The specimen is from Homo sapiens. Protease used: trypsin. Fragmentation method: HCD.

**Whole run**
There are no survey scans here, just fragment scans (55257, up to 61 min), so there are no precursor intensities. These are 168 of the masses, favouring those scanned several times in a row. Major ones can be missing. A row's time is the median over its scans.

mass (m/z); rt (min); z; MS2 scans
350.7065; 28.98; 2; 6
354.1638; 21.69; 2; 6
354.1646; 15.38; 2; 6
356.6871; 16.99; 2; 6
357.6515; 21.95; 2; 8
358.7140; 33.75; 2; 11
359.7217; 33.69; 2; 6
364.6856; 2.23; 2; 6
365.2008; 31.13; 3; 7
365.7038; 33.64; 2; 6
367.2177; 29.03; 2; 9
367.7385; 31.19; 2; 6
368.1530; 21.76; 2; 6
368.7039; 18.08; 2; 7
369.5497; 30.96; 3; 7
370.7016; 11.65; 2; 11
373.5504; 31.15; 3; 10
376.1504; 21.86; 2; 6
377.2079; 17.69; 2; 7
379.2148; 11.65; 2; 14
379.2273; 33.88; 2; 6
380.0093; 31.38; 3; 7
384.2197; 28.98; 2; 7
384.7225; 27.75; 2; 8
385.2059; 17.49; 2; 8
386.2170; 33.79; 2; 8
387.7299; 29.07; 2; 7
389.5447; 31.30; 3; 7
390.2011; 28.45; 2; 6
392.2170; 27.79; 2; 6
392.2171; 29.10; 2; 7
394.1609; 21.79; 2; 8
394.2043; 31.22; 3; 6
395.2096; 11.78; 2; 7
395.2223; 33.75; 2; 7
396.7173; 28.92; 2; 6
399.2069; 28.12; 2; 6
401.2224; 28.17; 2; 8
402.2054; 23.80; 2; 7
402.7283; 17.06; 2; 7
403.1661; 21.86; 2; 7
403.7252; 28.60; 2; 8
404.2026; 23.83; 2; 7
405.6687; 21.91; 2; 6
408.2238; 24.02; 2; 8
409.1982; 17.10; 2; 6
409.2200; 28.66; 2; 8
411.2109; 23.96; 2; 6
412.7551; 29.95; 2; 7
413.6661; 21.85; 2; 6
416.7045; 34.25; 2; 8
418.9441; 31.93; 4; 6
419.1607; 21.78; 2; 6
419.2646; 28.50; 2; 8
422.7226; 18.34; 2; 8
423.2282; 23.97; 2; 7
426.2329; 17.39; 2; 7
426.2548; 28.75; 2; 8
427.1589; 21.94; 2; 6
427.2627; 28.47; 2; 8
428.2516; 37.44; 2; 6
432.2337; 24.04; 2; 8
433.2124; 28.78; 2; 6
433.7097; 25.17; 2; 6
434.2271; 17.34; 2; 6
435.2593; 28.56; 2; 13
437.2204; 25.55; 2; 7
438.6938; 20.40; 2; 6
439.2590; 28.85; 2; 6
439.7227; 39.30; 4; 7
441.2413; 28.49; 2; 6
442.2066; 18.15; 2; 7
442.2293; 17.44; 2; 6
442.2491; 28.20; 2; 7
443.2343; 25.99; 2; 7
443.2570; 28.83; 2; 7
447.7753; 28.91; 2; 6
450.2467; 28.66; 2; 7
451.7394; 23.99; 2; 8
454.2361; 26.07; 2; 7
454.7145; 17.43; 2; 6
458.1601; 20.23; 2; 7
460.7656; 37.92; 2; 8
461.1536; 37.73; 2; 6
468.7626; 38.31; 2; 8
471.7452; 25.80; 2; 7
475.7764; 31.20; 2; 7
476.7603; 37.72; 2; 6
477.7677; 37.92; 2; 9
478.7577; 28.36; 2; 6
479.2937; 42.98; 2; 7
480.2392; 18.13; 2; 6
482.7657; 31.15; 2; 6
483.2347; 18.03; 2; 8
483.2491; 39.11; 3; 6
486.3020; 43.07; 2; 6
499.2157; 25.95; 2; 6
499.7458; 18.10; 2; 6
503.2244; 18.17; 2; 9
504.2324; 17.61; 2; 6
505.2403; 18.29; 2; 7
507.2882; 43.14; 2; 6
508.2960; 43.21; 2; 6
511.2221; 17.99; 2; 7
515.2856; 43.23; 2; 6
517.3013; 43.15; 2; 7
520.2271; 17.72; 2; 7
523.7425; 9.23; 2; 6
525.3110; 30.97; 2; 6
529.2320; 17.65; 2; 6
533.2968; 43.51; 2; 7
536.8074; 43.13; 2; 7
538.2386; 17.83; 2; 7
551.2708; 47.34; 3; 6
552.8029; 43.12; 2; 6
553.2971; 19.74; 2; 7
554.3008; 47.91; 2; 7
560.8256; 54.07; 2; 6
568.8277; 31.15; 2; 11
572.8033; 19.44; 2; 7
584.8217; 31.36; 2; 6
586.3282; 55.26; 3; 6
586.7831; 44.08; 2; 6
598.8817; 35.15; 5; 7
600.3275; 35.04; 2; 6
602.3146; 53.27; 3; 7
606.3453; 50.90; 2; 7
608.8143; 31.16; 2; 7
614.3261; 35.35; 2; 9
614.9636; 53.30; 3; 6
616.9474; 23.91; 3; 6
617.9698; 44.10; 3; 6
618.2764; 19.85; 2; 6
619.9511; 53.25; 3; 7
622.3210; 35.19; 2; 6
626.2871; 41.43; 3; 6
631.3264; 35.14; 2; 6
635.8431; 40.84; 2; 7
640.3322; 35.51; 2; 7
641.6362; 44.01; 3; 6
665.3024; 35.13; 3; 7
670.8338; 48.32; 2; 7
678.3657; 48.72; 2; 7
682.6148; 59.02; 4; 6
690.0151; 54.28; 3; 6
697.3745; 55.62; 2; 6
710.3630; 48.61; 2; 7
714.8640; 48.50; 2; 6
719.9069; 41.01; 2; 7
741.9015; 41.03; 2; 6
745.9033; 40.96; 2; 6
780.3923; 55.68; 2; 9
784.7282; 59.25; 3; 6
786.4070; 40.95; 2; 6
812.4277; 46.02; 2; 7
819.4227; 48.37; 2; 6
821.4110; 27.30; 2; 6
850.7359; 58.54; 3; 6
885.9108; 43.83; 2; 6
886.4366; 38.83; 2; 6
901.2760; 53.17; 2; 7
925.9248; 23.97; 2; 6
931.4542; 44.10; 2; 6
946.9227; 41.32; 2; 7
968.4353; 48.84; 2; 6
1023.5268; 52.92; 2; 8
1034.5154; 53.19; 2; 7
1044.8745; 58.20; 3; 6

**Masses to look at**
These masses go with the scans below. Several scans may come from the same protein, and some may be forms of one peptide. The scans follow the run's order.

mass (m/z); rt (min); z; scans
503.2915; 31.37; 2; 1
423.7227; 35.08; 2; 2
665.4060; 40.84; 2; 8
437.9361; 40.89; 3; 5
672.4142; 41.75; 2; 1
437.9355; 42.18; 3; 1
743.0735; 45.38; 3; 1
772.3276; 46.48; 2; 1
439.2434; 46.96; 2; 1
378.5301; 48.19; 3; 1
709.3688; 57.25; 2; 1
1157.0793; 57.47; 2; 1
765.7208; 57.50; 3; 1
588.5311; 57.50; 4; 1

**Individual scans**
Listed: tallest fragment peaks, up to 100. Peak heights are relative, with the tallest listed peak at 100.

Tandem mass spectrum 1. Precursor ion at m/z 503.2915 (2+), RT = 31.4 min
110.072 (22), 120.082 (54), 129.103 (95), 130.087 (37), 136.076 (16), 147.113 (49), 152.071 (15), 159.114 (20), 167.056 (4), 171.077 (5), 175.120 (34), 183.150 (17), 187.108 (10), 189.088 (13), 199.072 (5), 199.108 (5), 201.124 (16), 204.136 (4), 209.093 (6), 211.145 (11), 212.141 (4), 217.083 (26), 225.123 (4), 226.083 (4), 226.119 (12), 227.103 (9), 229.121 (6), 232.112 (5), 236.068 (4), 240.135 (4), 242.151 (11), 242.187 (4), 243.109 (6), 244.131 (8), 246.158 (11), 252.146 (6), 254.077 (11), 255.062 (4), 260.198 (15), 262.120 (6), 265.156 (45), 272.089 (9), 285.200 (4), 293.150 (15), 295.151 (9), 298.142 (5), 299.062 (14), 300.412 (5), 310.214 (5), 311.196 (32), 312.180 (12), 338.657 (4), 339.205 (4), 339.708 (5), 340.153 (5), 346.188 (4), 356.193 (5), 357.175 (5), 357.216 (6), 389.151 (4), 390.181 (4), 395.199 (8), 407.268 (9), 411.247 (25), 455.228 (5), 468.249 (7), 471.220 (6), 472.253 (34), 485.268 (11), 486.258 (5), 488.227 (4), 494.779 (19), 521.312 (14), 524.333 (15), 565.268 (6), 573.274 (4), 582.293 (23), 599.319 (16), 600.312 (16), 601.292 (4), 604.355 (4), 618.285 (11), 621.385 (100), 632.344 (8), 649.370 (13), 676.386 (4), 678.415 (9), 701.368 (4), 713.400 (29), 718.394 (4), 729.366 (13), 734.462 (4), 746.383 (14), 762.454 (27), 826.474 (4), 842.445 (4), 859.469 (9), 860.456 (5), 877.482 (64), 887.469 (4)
Peak identities: y1+ +K (147.113); y2+ +L (260.198); y3+ +F (407.268); y4+ +N (521.312); y5+ +Q (649.370); y6+ +L (762.454); y7+ +D (877.482); b2+ +KD (244.131); b3+ +L (357.216); b5+ +QN (599.319); b6+ +F (746.383); b7+ +L (859.469); y1-H2O+ (129.103); y1-NH3+ (130.087); y2-H2O+ (242.187); y5-NH3+ (632.344); y7-NH3+ (860.456); b2-H2O+ (226.119); b2-NH3+ (227.103); b3-H2O+ (339.205); b4-NH3+ (468.249); b5-NH3+ (582.293); b6-NH3+ (729.366); b7-NH3+ (842.445); a6+ (718.394); p-NH3++ (494.779); LQN internal (356.193); QNF internal (390.181); DLQN internal (471.220); imm(F) (120.082)
Call: KDLQNFLK (firm)
Protein: Protein S100-A9 (S100A9, P06702)

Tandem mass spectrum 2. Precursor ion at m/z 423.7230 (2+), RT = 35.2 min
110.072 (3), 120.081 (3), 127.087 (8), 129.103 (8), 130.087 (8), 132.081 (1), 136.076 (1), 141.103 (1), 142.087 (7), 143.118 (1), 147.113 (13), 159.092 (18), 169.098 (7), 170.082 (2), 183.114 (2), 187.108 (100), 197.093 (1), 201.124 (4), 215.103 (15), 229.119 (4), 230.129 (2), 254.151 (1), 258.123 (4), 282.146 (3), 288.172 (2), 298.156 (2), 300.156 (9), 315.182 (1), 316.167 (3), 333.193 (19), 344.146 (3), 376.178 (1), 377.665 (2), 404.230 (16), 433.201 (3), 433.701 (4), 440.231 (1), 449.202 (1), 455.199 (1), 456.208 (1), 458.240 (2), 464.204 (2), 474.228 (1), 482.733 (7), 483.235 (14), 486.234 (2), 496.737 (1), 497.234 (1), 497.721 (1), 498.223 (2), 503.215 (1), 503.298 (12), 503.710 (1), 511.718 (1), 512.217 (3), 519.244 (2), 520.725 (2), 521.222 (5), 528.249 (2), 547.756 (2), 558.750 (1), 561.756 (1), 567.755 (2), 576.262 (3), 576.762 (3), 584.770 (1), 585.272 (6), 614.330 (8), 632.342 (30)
Peak identities: y1+ +K (147.113); y2+ +W (333.193); y3+ +A (404.230); y4+ +V (503.298); y5+ +E (632.342); b2+ +DV (215.103); b3+ +E (344.146); y1-H2O+ (129.103); y1-NH3+ (130.087); y2-H2O+ (315.182); y2-NH3+ (316.167); y5-H2O+ (614.330); b2-H2O+ (197.093); a2+ (187.108); VE-CO internal (201.124); VE internal (229.119); AW-CO internal (230.129); AW internal (258.123); EVA-H2O internal (282.146); EVA internal (300.156); EVAW internal (486.234); imm(W) (159.092)
Call: DVEVAWK (firm)

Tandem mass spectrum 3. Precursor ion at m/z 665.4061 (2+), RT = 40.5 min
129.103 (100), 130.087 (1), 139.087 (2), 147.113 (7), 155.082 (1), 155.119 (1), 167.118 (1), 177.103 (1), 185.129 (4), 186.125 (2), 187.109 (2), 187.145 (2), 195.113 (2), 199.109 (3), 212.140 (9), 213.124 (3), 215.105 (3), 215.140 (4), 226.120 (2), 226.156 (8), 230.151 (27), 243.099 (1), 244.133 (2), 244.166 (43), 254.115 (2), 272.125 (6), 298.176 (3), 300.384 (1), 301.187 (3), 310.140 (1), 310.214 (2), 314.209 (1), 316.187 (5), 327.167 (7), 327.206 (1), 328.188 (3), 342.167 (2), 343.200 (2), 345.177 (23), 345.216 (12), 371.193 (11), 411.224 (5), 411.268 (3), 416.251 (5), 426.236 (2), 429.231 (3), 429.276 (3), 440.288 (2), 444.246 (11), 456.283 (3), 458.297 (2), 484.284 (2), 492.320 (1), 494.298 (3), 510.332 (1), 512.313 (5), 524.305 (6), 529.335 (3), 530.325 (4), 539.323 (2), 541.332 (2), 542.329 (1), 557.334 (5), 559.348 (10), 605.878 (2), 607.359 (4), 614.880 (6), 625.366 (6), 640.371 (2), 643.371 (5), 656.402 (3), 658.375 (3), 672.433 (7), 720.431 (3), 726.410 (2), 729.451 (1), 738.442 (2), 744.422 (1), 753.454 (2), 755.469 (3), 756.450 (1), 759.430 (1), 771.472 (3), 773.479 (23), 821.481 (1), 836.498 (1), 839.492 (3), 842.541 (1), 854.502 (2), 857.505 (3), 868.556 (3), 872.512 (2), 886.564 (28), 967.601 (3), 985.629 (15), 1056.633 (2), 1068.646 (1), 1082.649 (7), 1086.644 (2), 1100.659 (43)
Peak identities: y1+ +K (147.113); y2+ +P (244.166); y3+ +T (345.216); y4+ +L (458.297); y5+ +T (559.348); y6+ +I (672.433); y7+ +T (773.479); y8+ +L (886.564); y9+ +V (985.629); y10+ +D (1100.659); y11++ +K (614.880); b2+ +TK (230.151); b3+ +D (345.177); b4+ +V (444.246); b5+ +L (557.334); b6+ +T (658.375); b8+ +IT (872.512); b10+ +LT (1086.644); y1-H2O+ (129.103); y1-NH3+ (130.087); y2-H2O+ (226.156); y3-H2O+ (327.206); y3-NH3+ (328.188); y4-H2O+ (440.288); y5-H2O+ (541.332); y7-H2O+ (755.469); y7-NH3+ (756.450); y8-H2O+ (868.556); y10-H2O+ (1082.649); y11-H2O++ (605.878); b2-H2O+ (212.140); b2-NH3+ (213.124); b3-H2O+ (327.167); b4-H2O+ (426.236); b5-H2O+ (539.323); b6-H2O+ (640.371); b7-H2O+ (753.454); b8-H2O+ (854.502); a4+ (416.251); a5+ (529.335); p-H2O++ (656.402); DV-CO internal (187.109); LT-CO internal (187.145); TP internal (199.109); DV internal (215.105); LT internal (215.140); TIT-H2O internal (298.176); VLT internal (314.209); TIT internal (316.187); KDV internal (343.200); KDVL internal (456.283)
Call: TKDVLTITLTPK (firm)

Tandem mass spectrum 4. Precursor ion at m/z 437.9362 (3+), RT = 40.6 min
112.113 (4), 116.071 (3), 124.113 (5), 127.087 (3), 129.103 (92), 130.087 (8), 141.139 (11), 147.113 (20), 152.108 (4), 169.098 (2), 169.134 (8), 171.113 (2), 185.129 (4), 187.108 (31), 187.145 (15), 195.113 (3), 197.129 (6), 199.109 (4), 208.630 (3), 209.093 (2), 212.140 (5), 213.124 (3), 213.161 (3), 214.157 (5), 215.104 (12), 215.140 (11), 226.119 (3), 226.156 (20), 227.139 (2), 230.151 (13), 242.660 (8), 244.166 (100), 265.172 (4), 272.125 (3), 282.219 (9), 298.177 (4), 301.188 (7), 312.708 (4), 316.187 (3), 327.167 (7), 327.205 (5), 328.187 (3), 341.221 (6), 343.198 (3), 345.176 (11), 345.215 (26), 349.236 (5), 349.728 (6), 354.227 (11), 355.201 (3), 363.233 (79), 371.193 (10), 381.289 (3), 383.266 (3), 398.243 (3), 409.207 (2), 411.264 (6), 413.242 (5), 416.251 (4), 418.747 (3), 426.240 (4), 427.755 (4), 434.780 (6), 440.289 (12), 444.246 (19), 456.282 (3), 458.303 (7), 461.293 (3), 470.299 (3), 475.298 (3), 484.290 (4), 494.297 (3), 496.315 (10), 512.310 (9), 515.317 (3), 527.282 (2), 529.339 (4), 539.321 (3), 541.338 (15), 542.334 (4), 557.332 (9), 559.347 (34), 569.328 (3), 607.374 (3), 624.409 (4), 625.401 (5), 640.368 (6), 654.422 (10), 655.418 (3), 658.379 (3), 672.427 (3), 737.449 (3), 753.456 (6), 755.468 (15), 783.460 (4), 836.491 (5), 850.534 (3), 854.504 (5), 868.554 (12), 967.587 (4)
Relative to scan 3, the neutral mass is about 18.01 Da lighter. The peaks in common include scan 3's b3+, b4+, b5+, b6+, y1+, y2+, y3+ and y4+. Moved by the same mass: scan 3's b8+ to 854.504, y5+ to 541.338, y6+ to 654.422, y7+ to 755.468, y8+ to 868.554.
Peak identities: y1+ +K (147.113); y2+ +P (244.166); y3+ +T (345.215); y4+ +L (458.303); y5+ +T[Dehydrated] (541.338); y6+ +I (654.422); y7+ +T (755.468); y8+ +L (868.554); y8++ (434.780); b2+ +TK (230.151); b3+ +D (345.176); b4+ +V (444.246); b5+ +L (557.332); b6+ +T (658.379); b8+ +IT[Dehydrated] (854.504); b8++ (427.755); b9+ +L (967.587); y1-H2O+ (129.103); y1-NH3+ (130.087); y2-H2O+ (226.156); y2-NH3+ (227.139); y3-H2O+ (327.205); y3-NH3+ (328.187); y4-H2O+ (440.289); b2-H2O+ (212.140); b2-NH3+ (213.124); b3-H2O+ (327.167); b4-H2O+ (426.240); b5-H2O+ (539.321); b6-H2O+ (640.368); b7-H2O+ (753.456); b8-H2O+ (836.491); b8-H2O++ (418.747); a4+ (416.251); a5+ (529.339); TIT[Dehydrated] internal (298.177); KDV internal (343.198); LTIT[Dehydrated] internal (411.264); KDVL internal (456.282)
Call: TKDVLTIT[Dehydrated]LTPK (tentative) / TKDVLT[Dehydrated]ITLTPK (speculative)

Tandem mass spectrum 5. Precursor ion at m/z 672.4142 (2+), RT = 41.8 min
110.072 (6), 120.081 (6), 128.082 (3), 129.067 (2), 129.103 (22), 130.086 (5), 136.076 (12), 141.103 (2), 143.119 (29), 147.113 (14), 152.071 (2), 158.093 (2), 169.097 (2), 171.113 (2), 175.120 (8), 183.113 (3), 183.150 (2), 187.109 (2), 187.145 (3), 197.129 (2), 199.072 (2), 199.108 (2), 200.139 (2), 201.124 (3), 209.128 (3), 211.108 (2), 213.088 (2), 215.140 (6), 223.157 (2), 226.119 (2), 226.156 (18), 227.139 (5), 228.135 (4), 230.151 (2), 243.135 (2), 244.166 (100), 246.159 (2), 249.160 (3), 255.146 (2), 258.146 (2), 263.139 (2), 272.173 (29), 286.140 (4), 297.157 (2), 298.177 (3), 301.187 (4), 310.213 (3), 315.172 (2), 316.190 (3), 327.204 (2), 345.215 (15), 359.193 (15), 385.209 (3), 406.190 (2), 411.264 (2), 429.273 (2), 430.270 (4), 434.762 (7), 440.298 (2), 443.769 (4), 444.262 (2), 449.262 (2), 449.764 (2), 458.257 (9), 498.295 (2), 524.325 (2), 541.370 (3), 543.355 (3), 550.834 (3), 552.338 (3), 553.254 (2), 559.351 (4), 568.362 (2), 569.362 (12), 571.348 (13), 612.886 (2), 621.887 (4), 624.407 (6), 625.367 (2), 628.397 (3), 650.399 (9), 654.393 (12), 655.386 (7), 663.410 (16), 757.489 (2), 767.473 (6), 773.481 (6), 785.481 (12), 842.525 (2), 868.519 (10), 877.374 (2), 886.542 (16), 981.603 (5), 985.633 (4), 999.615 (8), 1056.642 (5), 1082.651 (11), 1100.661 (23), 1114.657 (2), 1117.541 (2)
Peak identities: no assignments
Call: unassigned

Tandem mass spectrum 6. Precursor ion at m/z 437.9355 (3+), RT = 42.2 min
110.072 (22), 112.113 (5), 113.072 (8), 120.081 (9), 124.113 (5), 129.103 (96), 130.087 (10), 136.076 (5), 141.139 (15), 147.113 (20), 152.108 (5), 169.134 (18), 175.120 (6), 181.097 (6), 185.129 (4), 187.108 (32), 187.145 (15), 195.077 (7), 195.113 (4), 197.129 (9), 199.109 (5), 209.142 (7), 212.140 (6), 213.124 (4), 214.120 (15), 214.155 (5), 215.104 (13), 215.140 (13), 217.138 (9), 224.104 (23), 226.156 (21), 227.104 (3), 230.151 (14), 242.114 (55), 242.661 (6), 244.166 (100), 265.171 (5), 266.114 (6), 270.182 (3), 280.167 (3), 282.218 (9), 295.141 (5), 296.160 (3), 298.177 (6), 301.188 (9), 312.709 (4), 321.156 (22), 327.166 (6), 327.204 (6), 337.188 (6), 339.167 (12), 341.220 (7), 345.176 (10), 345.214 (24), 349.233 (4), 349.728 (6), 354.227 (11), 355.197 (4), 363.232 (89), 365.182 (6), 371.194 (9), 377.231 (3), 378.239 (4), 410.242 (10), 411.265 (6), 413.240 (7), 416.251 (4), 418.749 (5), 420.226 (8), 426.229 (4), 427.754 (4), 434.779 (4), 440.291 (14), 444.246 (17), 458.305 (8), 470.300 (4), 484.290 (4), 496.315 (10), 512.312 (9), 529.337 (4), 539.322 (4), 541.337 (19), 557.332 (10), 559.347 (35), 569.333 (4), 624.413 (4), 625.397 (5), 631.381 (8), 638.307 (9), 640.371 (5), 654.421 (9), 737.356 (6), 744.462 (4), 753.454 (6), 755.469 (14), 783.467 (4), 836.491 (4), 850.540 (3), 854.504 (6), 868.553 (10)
Relative to scan 3, the neutral mass is about 18.01 Da lighter. The peaks in common include scan 3's b2+, b3+, b4+, b5+, y1+, y2+, y3+ and y5+. Moved by the same mass: that scan's b6+ to 640.371, b8+ to 854.504, y7+ to 755.469, y8+ to 868.553.
Peak identities: y1+ +K (147.113); y2+ +P (244.166); y3+ +T (345.214); y5+ +TL (559.347); y7+ +T[Dehydrated]I (755.469); y7++ (378.239); y8+ +L (868.553); y8++ (434.779); b2+ +TK (230.151); b3+ +D (345.176); b4+ +V (444.246); b5+ +L (557.332); b6+ +T[Dehydrated] (640.371); b7+ +I (753.454); b7++ (377.231); b8+ +T (854.504); b8++ (427.754); y1-H2O+ (129.103); y1-NH3+ (130.087); y2-H2O+ (226.156); y3-H2O+ (327.204); y4-H2O+ (440.291); y5-H2O+ (541.337); y6-H2O+ (654.421); y8-H2O+ (850.540); b2-H2O+ (212.140); b2-NH3+ (213.124); b3-H2O+ (327.166); b5-H2O+ (539.322); b8-H2O+ (836.491); b8-H2O++ (418.749); a4+ (416.251); a5+ (529.337); T[Dehydrated]IT-H2O internal (280.167); T[Dehydrated]IT internal (298.177); LT[Dehydrated]IT internal (411.265); TLTP internal (413.240)
Call: TKDVLT[Dehydrated]ITLTPK (tentative) / TKDVLTIT[Dehydrated]LTPK (speculative)

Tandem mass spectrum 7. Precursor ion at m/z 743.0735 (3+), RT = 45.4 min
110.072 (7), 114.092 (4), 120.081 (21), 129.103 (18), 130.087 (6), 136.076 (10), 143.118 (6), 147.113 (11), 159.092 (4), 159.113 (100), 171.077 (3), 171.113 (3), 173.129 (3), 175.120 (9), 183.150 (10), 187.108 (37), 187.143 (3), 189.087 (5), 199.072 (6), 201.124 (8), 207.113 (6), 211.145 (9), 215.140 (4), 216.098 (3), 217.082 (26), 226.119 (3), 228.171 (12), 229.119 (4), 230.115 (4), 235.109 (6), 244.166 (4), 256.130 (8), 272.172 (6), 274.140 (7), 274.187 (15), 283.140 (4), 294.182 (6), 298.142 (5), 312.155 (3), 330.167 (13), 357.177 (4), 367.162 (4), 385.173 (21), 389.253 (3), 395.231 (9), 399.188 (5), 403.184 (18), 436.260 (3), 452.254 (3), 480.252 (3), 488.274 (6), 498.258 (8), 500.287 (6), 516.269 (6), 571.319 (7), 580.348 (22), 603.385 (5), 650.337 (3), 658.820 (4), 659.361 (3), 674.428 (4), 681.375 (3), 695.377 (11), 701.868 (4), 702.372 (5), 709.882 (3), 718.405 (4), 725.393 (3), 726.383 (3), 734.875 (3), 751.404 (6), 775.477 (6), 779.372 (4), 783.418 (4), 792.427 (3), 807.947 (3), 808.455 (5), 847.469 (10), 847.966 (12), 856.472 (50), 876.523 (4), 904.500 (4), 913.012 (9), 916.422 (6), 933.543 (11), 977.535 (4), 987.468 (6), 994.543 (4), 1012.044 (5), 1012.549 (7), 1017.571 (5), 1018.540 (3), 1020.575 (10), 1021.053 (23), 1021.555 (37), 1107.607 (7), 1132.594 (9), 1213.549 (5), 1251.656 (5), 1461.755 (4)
Peak identities: y1+ +K (147.113); y2+ +F (294.182); y3+ +T (395.231); y5+ +GK (580.348); y6+ +N[Deamidated] (695.377); y7+ +L (808.455); y8+ +W (994.543); y11++ +HRD (701.868); y12++ +V (751.404); y13++ +I (807.947); y14++ +P (856.472); y15++ +L (913.012); y16++ +E (977.535); y17++ +S (1021.053); b2+ +SV (187.108); b3+ +S (274.140); b4+ +E (403.184); b5+ +L (516.269); y1-H2O+ (129.103); y1-NH3+ (130.087); y14-H2O++ (847.469); y14-NH3++ (847.966); y15-NH3++ (904.500); y17-H2O++ (1012.044); b3-H2O+ (256.130); b4-H2O+ (385.173); b5-H2O+ (498.258); a2+ (159.113); a5+ (488.274); LP-CO internal (183.150); SE-CO internal (189.087); SE-H2O internal (199.072); LN[Deamidated]-CO internal (201.124); LP internal (211.145); SE internal (217.082); LN[Deamidated] internal (229.119); SEL-H2O internal (312.155); SEL internal (330.167); PIVHRD internal (718.405); imm(H) (110.072); imm(F) (120.081); imm(W) (159.092); y11++ isotope (702.372); y17-H2O++ isotope (1012.549); y17++ isotope (1021.555)
Call: SVSELPIVHRDWLN[Deamidated]GKTFK (firm)

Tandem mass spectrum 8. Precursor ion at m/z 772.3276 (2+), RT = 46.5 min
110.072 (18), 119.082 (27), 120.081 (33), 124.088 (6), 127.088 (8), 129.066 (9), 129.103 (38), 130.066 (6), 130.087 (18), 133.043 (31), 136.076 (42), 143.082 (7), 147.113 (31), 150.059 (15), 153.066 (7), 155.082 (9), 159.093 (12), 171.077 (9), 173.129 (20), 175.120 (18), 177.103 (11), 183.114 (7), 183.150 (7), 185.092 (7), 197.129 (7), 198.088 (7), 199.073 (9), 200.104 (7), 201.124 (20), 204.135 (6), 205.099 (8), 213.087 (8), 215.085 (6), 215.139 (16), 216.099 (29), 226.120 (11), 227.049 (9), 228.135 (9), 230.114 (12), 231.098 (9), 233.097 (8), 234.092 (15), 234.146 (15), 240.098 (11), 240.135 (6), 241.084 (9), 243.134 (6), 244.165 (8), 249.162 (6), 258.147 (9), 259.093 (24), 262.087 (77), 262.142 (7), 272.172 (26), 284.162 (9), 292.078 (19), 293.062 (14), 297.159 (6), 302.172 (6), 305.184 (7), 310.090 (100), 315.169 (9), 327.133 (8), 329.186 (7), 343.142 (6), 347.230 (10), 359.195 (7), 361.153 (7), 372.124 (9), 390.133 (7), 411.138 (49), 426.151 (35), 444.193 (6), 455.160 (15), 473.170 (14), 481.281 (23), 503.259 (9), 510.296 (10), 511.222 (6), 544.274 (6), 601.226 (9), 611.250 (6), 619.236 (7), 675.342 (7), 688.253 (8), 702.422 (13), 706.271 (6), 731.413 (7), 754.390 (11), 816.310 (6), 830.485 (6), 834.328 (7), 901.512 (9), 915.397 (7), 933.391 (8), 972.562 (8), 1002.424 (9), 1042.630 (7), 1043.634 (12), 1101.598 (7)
Peak identities: y1+ +M (150.059); y2+ +C[Carbamidomethyl] (310.090); y3+ +T (411.138); y5+ +SI (611.250); b2+ +EE (259.093); b3+ +M (390.133); b5+ +TQ (619.236); b6+ +S (706.271); b7+ +Q (834.328); b8+ +V (933.391); y2-H2O+ (292.078); b2-H2O+ (241.084); b3-H2O+ (372.124); b4-H2O+ (473.170); b5-H2O+ (601.226); b6-H2O+ (688.253); b7-H2O+ (816.310); b8-H2O+ (915.397); b9-H2O+ (1002.424); a2+ (231.098); SIT-H2O internal (284.162); SIT internal (302.172); SQV internal (315.169); MTQ-H2O internal (343.142); MTQ internal (361.153); imm(C(cam)) (133.043)
Call: EEMTQSQVSITC[Carbamidomethyl]M (firm)

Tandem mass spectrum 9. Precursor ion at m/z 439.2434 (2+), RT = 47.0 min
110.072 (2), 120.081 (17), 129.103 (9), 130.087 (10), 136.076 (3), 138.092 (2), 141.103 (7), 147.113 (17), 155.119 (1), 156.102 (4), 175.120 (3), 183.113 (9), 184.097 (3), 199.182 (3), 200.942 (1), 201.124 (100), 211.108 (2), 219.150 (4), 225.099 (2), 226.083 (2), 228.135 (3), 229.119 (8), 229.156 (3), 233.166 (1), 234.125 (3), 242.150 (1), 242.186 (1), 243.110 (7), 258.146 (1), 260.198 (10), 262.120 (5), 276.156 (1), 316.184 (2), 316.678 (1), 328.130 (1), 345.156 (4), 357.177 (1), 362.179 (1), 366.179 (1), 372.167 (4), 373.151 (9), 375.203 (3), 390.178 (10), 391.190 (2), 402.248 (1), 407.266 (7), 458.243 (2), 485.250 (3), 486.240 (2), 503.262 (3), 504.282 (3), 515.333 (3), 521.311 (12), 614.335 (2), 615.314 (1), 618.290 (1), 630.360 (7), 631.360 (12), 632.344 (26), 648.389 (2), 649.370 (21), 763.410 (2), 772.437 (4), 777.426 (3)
Compared with scan 1, the neutral mass is about 128.10 Da lighter. Shared peaks include that scan's y1+, y2+, y3+, y4+ and y5+. Moved by the same mass: that scan's b3+ to 229.119 (b2+ here), b6+ to 618.290 (b5+ here).
Peak identities: y1+ +K (147.113); y2+ +L (260.198); y3+ +F (407.266); y4+ +N (521.311); y5+ +Q (649.370); b2+ +DL (229.119); b3+ +Q (357.177); b5+ +NF (618.290); y1-H2O+ (129.103); y1-NH3+ (130.087); y2-H2O+ (242.186); y4-NH3+ (504.282); y5-NH3+ (632.344); y5-NH3++ (316.678); b2-H2O+ (211.108); a2+ (201.124); NF-CO internal (234.125); LQ internal (242.150); QN internal (243.110); NF internal (262.120); NFL internal (375.203); QNF internal (390.178); LQNF internal (503.262); imm(F) (120.081)
Call: DLQNFLK (firm)
Protein: Protein S100-A9 (S100A9, P06702)

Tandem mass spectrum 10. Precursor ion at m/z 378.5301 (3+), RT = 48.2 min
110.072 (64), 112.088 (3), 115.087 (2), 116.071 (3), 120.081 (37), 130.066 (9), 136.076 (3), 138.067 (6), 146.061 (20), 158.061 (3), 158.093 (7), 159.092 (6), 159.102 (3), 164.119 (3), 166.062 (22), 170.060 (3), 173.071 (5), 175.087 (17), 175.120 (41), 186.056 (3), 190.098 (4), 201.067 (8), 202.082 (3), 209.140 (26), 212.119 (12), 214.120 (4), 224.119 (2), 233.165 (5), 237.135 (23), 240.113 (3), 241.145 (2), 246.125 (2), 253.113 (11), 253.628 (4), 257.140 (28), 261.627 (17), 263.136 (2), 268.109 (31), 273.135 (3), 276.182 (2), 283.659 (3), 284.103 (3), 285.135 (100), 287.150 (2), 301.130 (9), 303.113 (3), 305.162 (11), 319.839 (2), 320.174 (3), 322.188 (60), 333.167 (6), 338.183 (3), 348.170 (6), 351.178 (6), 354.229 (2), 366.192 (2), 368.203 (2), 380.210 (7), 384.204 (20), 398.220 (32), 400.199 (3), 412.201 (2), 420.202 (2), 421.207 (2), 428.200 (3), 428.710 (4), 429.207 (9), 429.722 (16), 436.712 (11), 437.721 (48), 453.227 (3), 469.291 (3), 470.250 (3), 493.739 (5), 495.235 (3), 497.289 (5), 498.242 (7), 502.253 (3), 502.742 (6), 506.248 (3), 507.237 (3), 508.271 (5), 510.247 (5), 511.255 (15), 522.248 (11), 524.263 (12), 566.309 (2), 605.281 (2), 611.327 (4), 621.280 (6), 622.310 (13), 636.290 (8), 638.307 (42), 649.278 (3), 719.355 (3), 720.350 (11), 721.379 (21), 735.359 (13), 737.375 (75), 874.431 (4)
Peak identities: no assignments
Call: none found

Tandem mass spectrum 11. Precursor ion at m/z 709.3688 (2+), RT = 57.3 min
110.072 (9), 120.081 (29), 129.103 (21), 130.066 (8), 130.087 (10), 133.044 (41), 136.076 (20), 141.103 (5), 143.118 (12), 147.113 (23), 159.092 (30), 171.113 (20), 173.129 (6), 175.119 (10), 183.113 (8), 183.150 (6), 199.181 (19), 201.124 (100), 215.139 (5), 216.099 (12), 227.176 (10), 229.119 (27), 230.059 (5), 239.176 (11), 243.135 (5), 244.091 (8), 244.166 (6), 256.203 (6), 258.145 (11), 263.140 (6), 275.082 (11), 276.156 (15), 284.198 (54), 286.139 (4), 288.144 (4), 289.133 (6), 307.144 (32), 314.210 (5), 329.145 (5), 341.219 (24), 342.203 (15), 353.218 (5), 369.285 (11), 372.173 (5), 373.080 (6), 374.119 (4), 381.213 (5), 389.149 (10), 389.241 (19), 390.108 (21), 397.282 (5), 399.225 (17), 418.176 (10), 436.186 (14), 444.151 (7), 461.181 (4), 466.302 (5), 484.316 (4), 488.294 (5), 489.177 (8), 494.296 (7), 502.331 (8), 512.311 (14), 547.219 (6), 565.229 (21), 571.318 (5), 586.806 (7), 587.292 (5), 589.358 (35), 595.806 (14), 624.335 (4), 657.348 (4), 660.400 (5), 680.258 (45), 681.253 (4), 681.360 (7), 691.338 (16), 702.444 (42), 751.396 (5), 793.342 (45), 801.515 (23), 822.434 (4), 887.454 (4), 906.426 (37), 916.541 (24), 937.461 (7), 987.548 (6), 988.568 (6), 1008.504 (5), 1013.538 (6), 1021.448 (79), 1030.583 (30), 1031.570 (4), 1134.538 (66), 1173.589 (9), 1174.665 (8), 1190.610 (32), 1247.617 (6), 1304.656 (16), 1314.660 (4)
Peak identities: y1+ +K (147.113); y2+ +C[Carbamidomethyl] (307.144); y3+ +E (436.186); y4+ +E (565.229); y5+ +D (680.258); y6+ +L (793.342); y7+ +L (906.426); y8+ +D (1021.448); y9+ +L (1134.538); y10+ +I (1247.617); y11+ +G (1304.656); b2+ +LG (171.113); b3+ +I (284.198); b4+ +L (397.282); b5+ +D (512.311); y1-H2O+ (129.103); y1-NH3+ (130.087); y2-H2O+ (289.133); y3-H2O+ (418.176); y4-H2O+ (547.219); b5-H2O+ (494.296); a2+ (143.118); a3+ (256.203); a4+ (369.285); a5+ (484.316); ILD internal (342.203); DEE internal (374.119); GILD internal (399.225); imm(C(cam)) (133.044)
Call: LGILDLLDEEC[Carbamidomethyl]K (firm)
Protein: Unconventional myosin-Va (MYO5A, Q9Y4I1) (or a close relative)

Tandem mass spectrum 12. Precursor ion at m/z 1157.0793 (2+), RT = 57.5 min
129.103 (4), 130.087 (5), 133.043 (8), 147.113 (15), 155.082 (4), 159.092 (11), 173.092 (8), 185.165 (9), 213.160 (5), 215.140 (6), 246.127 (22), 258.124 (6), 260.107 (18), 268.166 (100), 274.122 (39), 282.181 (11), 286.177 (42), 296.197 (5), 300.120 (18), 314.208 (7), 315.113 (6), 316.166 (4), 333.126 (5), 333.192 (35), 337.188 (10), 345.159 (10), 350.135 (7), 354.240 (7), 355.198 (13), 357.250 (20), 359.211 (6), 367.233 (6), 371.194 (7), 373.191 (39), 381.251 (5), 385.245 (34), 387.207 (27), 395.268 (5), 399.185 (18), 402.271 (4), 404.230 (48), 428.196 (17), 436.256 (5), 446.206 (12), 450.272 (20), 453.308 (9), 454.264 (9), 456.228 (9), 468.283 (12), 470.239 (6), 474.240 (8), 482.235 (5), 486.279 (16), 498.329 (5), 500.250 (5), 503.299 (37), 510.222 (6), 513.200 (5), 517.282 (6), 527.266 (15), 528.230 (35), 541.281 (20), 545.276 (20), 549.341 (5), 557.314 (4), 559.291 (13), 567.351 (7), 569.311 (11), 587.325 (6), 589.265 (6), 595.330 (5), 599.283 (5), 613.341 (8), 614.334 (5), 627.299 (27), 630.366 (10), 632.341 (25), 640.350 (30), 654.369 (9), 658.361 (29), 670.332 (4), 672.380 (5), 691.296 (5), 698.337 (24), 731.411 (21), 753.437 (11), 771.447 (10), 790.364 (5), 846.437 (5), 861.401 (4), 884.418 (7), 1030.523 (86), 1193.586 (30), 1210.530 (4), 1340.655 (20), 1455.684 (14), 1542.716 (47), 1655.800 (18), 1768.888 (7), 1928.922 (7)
Compared with scan 2, the neutral mass is about 1466.71 Da heavier. Shared peaks include scan 2's y1+, y2+, y3+, y4+ and y5+.
Peak identities: y1+ +K (147.113); y2+ +W (333.192); y3+ +A (404.230); y4+ +V (503.299); y5+ +E (632.341); y6+ +V (731.411); y7+ +D (846.437); y9+ +PS (1030.523); y10+ +Y (1193.586); y11+ +F (1340.655); y12+ +D (1455.684); y13+ +S (1542.716); y14+ +I (1655.800); y15+ +L (1768.888); y16+ +C[Carbamidomethyl] (1928.922); b2+ +AT (173.092); b3+ +L (286.177); b4+ +V (385.245); b5+ +C[Carbamidomethyl] (545.276); b6+ +L (658.361); b7+ +I (771.447); y1-H2O+ (129.103); y1-NH3+ (130.087); y2-NH3+ (316.166); y3-NH3+ (387.207); y5-H2O+ (614.334); b2-H2O+ (155.082); b3-H2O+ (268.166); b4-H2O+ (367.233); b5-H2O+ (527.266); b6-H2O+ (640.350); b7-H2O+ (753.437); a4+ (357.250); a5+ (517.282); a6+ (630.366); LV-CO internal (185.165); LV internal (213.160); TL internal (215.140); C[Carbamidomethyl]L-CO internal (246.127); AW internal (258.124); VC[Carbamidomethyl] internal (260.107); C[Carbamidomethyl]L internal (274.122); TLV-H2O internal (296.197); PSD internal (300.120); TLV internal (314.208); SDF internal (350.135); LVC[Carbamidomethyl] internal (373.191); PSDV internal (399.185); TLVC[Carbamidomethyl] internal (474.240); LVC[Carbamidomethyl]L internal (486.279); SDFY internal (513.200); PSDVE internal (528.230); PSDVEV internal (627.299); imm(C(cam)) (133.043); imm(W) (159.092)
Call: ATLVC[Carbamidomethyl]LISDFYPSDVEVAWK (firm)

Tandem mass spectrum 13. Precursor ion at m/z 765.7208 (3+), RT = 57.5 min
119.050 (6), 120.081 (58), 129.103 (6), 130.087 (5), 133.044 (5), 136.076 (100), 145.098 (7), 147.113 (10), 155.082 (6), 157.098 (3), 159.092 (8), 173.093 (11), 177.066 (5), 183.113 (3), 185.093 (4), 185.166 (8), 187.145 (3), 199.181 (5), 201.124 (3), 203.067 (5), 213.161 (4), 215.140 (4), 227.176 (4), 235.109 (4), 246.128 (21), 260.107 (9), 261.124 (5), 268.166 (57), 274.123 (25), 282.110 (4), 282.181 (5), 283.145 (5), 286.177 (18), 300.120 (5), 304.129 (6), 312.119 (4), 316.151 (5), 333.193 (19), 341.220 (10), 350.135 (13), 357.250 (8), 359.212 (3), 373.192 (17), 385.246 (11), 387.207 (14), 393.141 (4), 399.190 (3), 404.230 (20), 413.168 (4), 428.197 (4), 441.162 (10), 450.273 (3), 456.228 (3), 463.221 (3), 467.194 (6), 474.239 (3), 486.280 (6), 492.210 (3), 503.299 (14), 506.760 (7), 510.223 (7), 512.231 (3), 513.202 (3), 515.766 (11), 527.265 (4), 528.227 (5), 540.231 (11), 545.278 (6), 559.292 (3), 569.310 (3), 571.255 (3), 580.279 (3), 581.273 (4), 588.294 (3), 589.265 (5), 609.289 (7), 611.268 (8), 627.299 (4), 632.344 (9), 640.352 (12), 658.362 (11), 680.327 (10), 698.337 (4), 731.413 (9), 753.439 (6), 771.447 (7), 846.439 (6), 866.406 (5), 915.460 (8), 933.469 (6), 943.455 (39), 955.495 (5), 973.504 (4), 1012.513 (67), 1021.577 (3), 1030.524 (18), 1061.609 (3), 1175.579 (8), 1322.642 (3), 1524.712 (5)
Peak identities: no assignments
Call: no peptide assigned

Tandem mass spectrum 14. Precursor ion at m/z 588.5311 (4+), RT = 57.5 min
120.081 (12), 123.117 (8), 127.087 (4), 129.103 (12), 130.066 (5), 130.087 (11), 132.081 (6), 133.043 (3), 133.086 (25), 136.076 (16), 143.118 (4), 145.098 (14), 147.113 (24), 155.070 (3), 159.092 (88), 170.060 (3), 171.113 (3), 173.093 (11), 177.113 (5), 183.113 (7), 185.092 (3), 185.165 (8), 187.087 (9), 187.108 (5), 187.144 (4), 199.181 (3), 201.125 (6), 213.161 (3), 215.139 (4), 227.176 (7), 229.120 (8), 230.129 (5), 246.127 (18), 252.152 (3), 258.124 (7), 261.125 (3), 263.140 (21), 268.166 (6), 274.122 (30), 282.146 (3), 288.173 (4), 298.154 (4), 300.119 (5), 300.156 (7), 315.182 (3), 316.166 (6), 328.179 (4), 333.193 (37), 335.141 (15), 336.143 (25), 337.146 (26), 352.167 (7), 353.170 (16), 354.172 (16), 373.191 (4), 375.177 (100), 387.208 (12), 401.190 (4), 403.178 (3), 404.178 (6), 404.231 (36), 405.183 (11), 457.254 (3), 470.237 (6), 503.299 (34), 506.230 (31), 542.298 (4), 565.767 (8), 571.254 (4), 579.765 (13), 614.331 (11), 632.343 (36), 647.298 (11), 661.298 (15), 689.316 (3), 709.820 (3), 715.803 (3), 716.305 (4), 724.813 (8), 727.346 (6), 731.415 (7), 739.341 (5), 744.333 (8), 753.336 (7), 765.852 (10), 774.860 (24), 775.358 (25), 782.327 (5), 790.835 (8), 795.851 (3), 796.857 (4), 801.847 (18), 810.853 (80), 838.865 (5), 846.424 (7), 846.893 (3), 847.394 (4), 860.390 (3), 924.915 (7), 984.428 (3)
Peak identities: y1+ +K (147.113); y2+ +W (333.193); y3+ +A (404.231); y4+ +V (503.299); y4++ (252.152); y5+ +E (632.343); y6+ +V (731.415); y13++ (790.835); b2+ +AT (173.093); y1-H2O+ (129.103); y1-NH3+ (130.087); y2-H2O+ (315.182); y2-NH3+ (316.166); y3-NH3+ (387.208); y5-H2O+ (614.331); y13-NH3++ (782.327); y14-NH3++ (838.865); b3-H2O+ (268.166); a2+ (145.098); EVA-H2O internal (282.146); PSD internal (300.119); EVA internal (300.156); LVC[Carbamidomethyl] internal (373.191); imm(F) (120.081); imm(C(cam)) (133.043); imm(Y) (136.076); imm(W) (159.092)
Call: ATLVC[Carbamidomethyl]LISDFYPSDVEVAWK, carrying a calcium ion in place of two protons (+37.947 Da) at an undetermined site (tentative)

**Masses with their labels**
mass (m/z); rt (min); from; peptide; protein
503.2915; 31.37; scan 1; KDLQNFLK; S100A9
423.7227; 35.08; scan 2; DVEVAWK; -
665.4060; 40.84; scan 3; TKDVLTITLTPK; -
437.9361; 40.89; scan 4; TKDVLTIT[Dehydrated]LTPK (site uncertain); -
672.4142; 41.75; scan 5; no label; -
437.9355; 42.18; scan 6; TKDVLT[Dehydrated]ITLTPK (site uncertain); -
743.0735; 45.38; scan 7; SVSELPIVHRDWLN[Deamidated]GKTFK; -
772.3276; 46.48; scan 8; EEMTQSQVSITC[Carbamidomethyl]M; -
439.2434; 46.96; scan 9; DLQNFLK; S100A9
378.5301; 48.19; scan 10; no label; -
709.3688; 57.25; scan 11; LGILDLLDEEC[Carbamidomethyl]K; MYO5A (or a close relative)
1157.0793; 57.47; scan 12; ATLVC[Carbamidomethyl]LISDFYPSDVEVAWK; -
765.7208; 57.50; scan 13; no label; -
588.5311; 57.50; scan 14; ATLVC[Carbamidomethyl]LISDFYPSDVEVAWK, carrying a calcium ion in place of two protons (+37.947 Da) at an undetermined site (only a guess); -

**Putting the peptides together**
- Scans 1 and 9: 2 peptides of Protein S100-A9 (S100A9, P06702). These scans cover residues 43-50 of its 114 residues.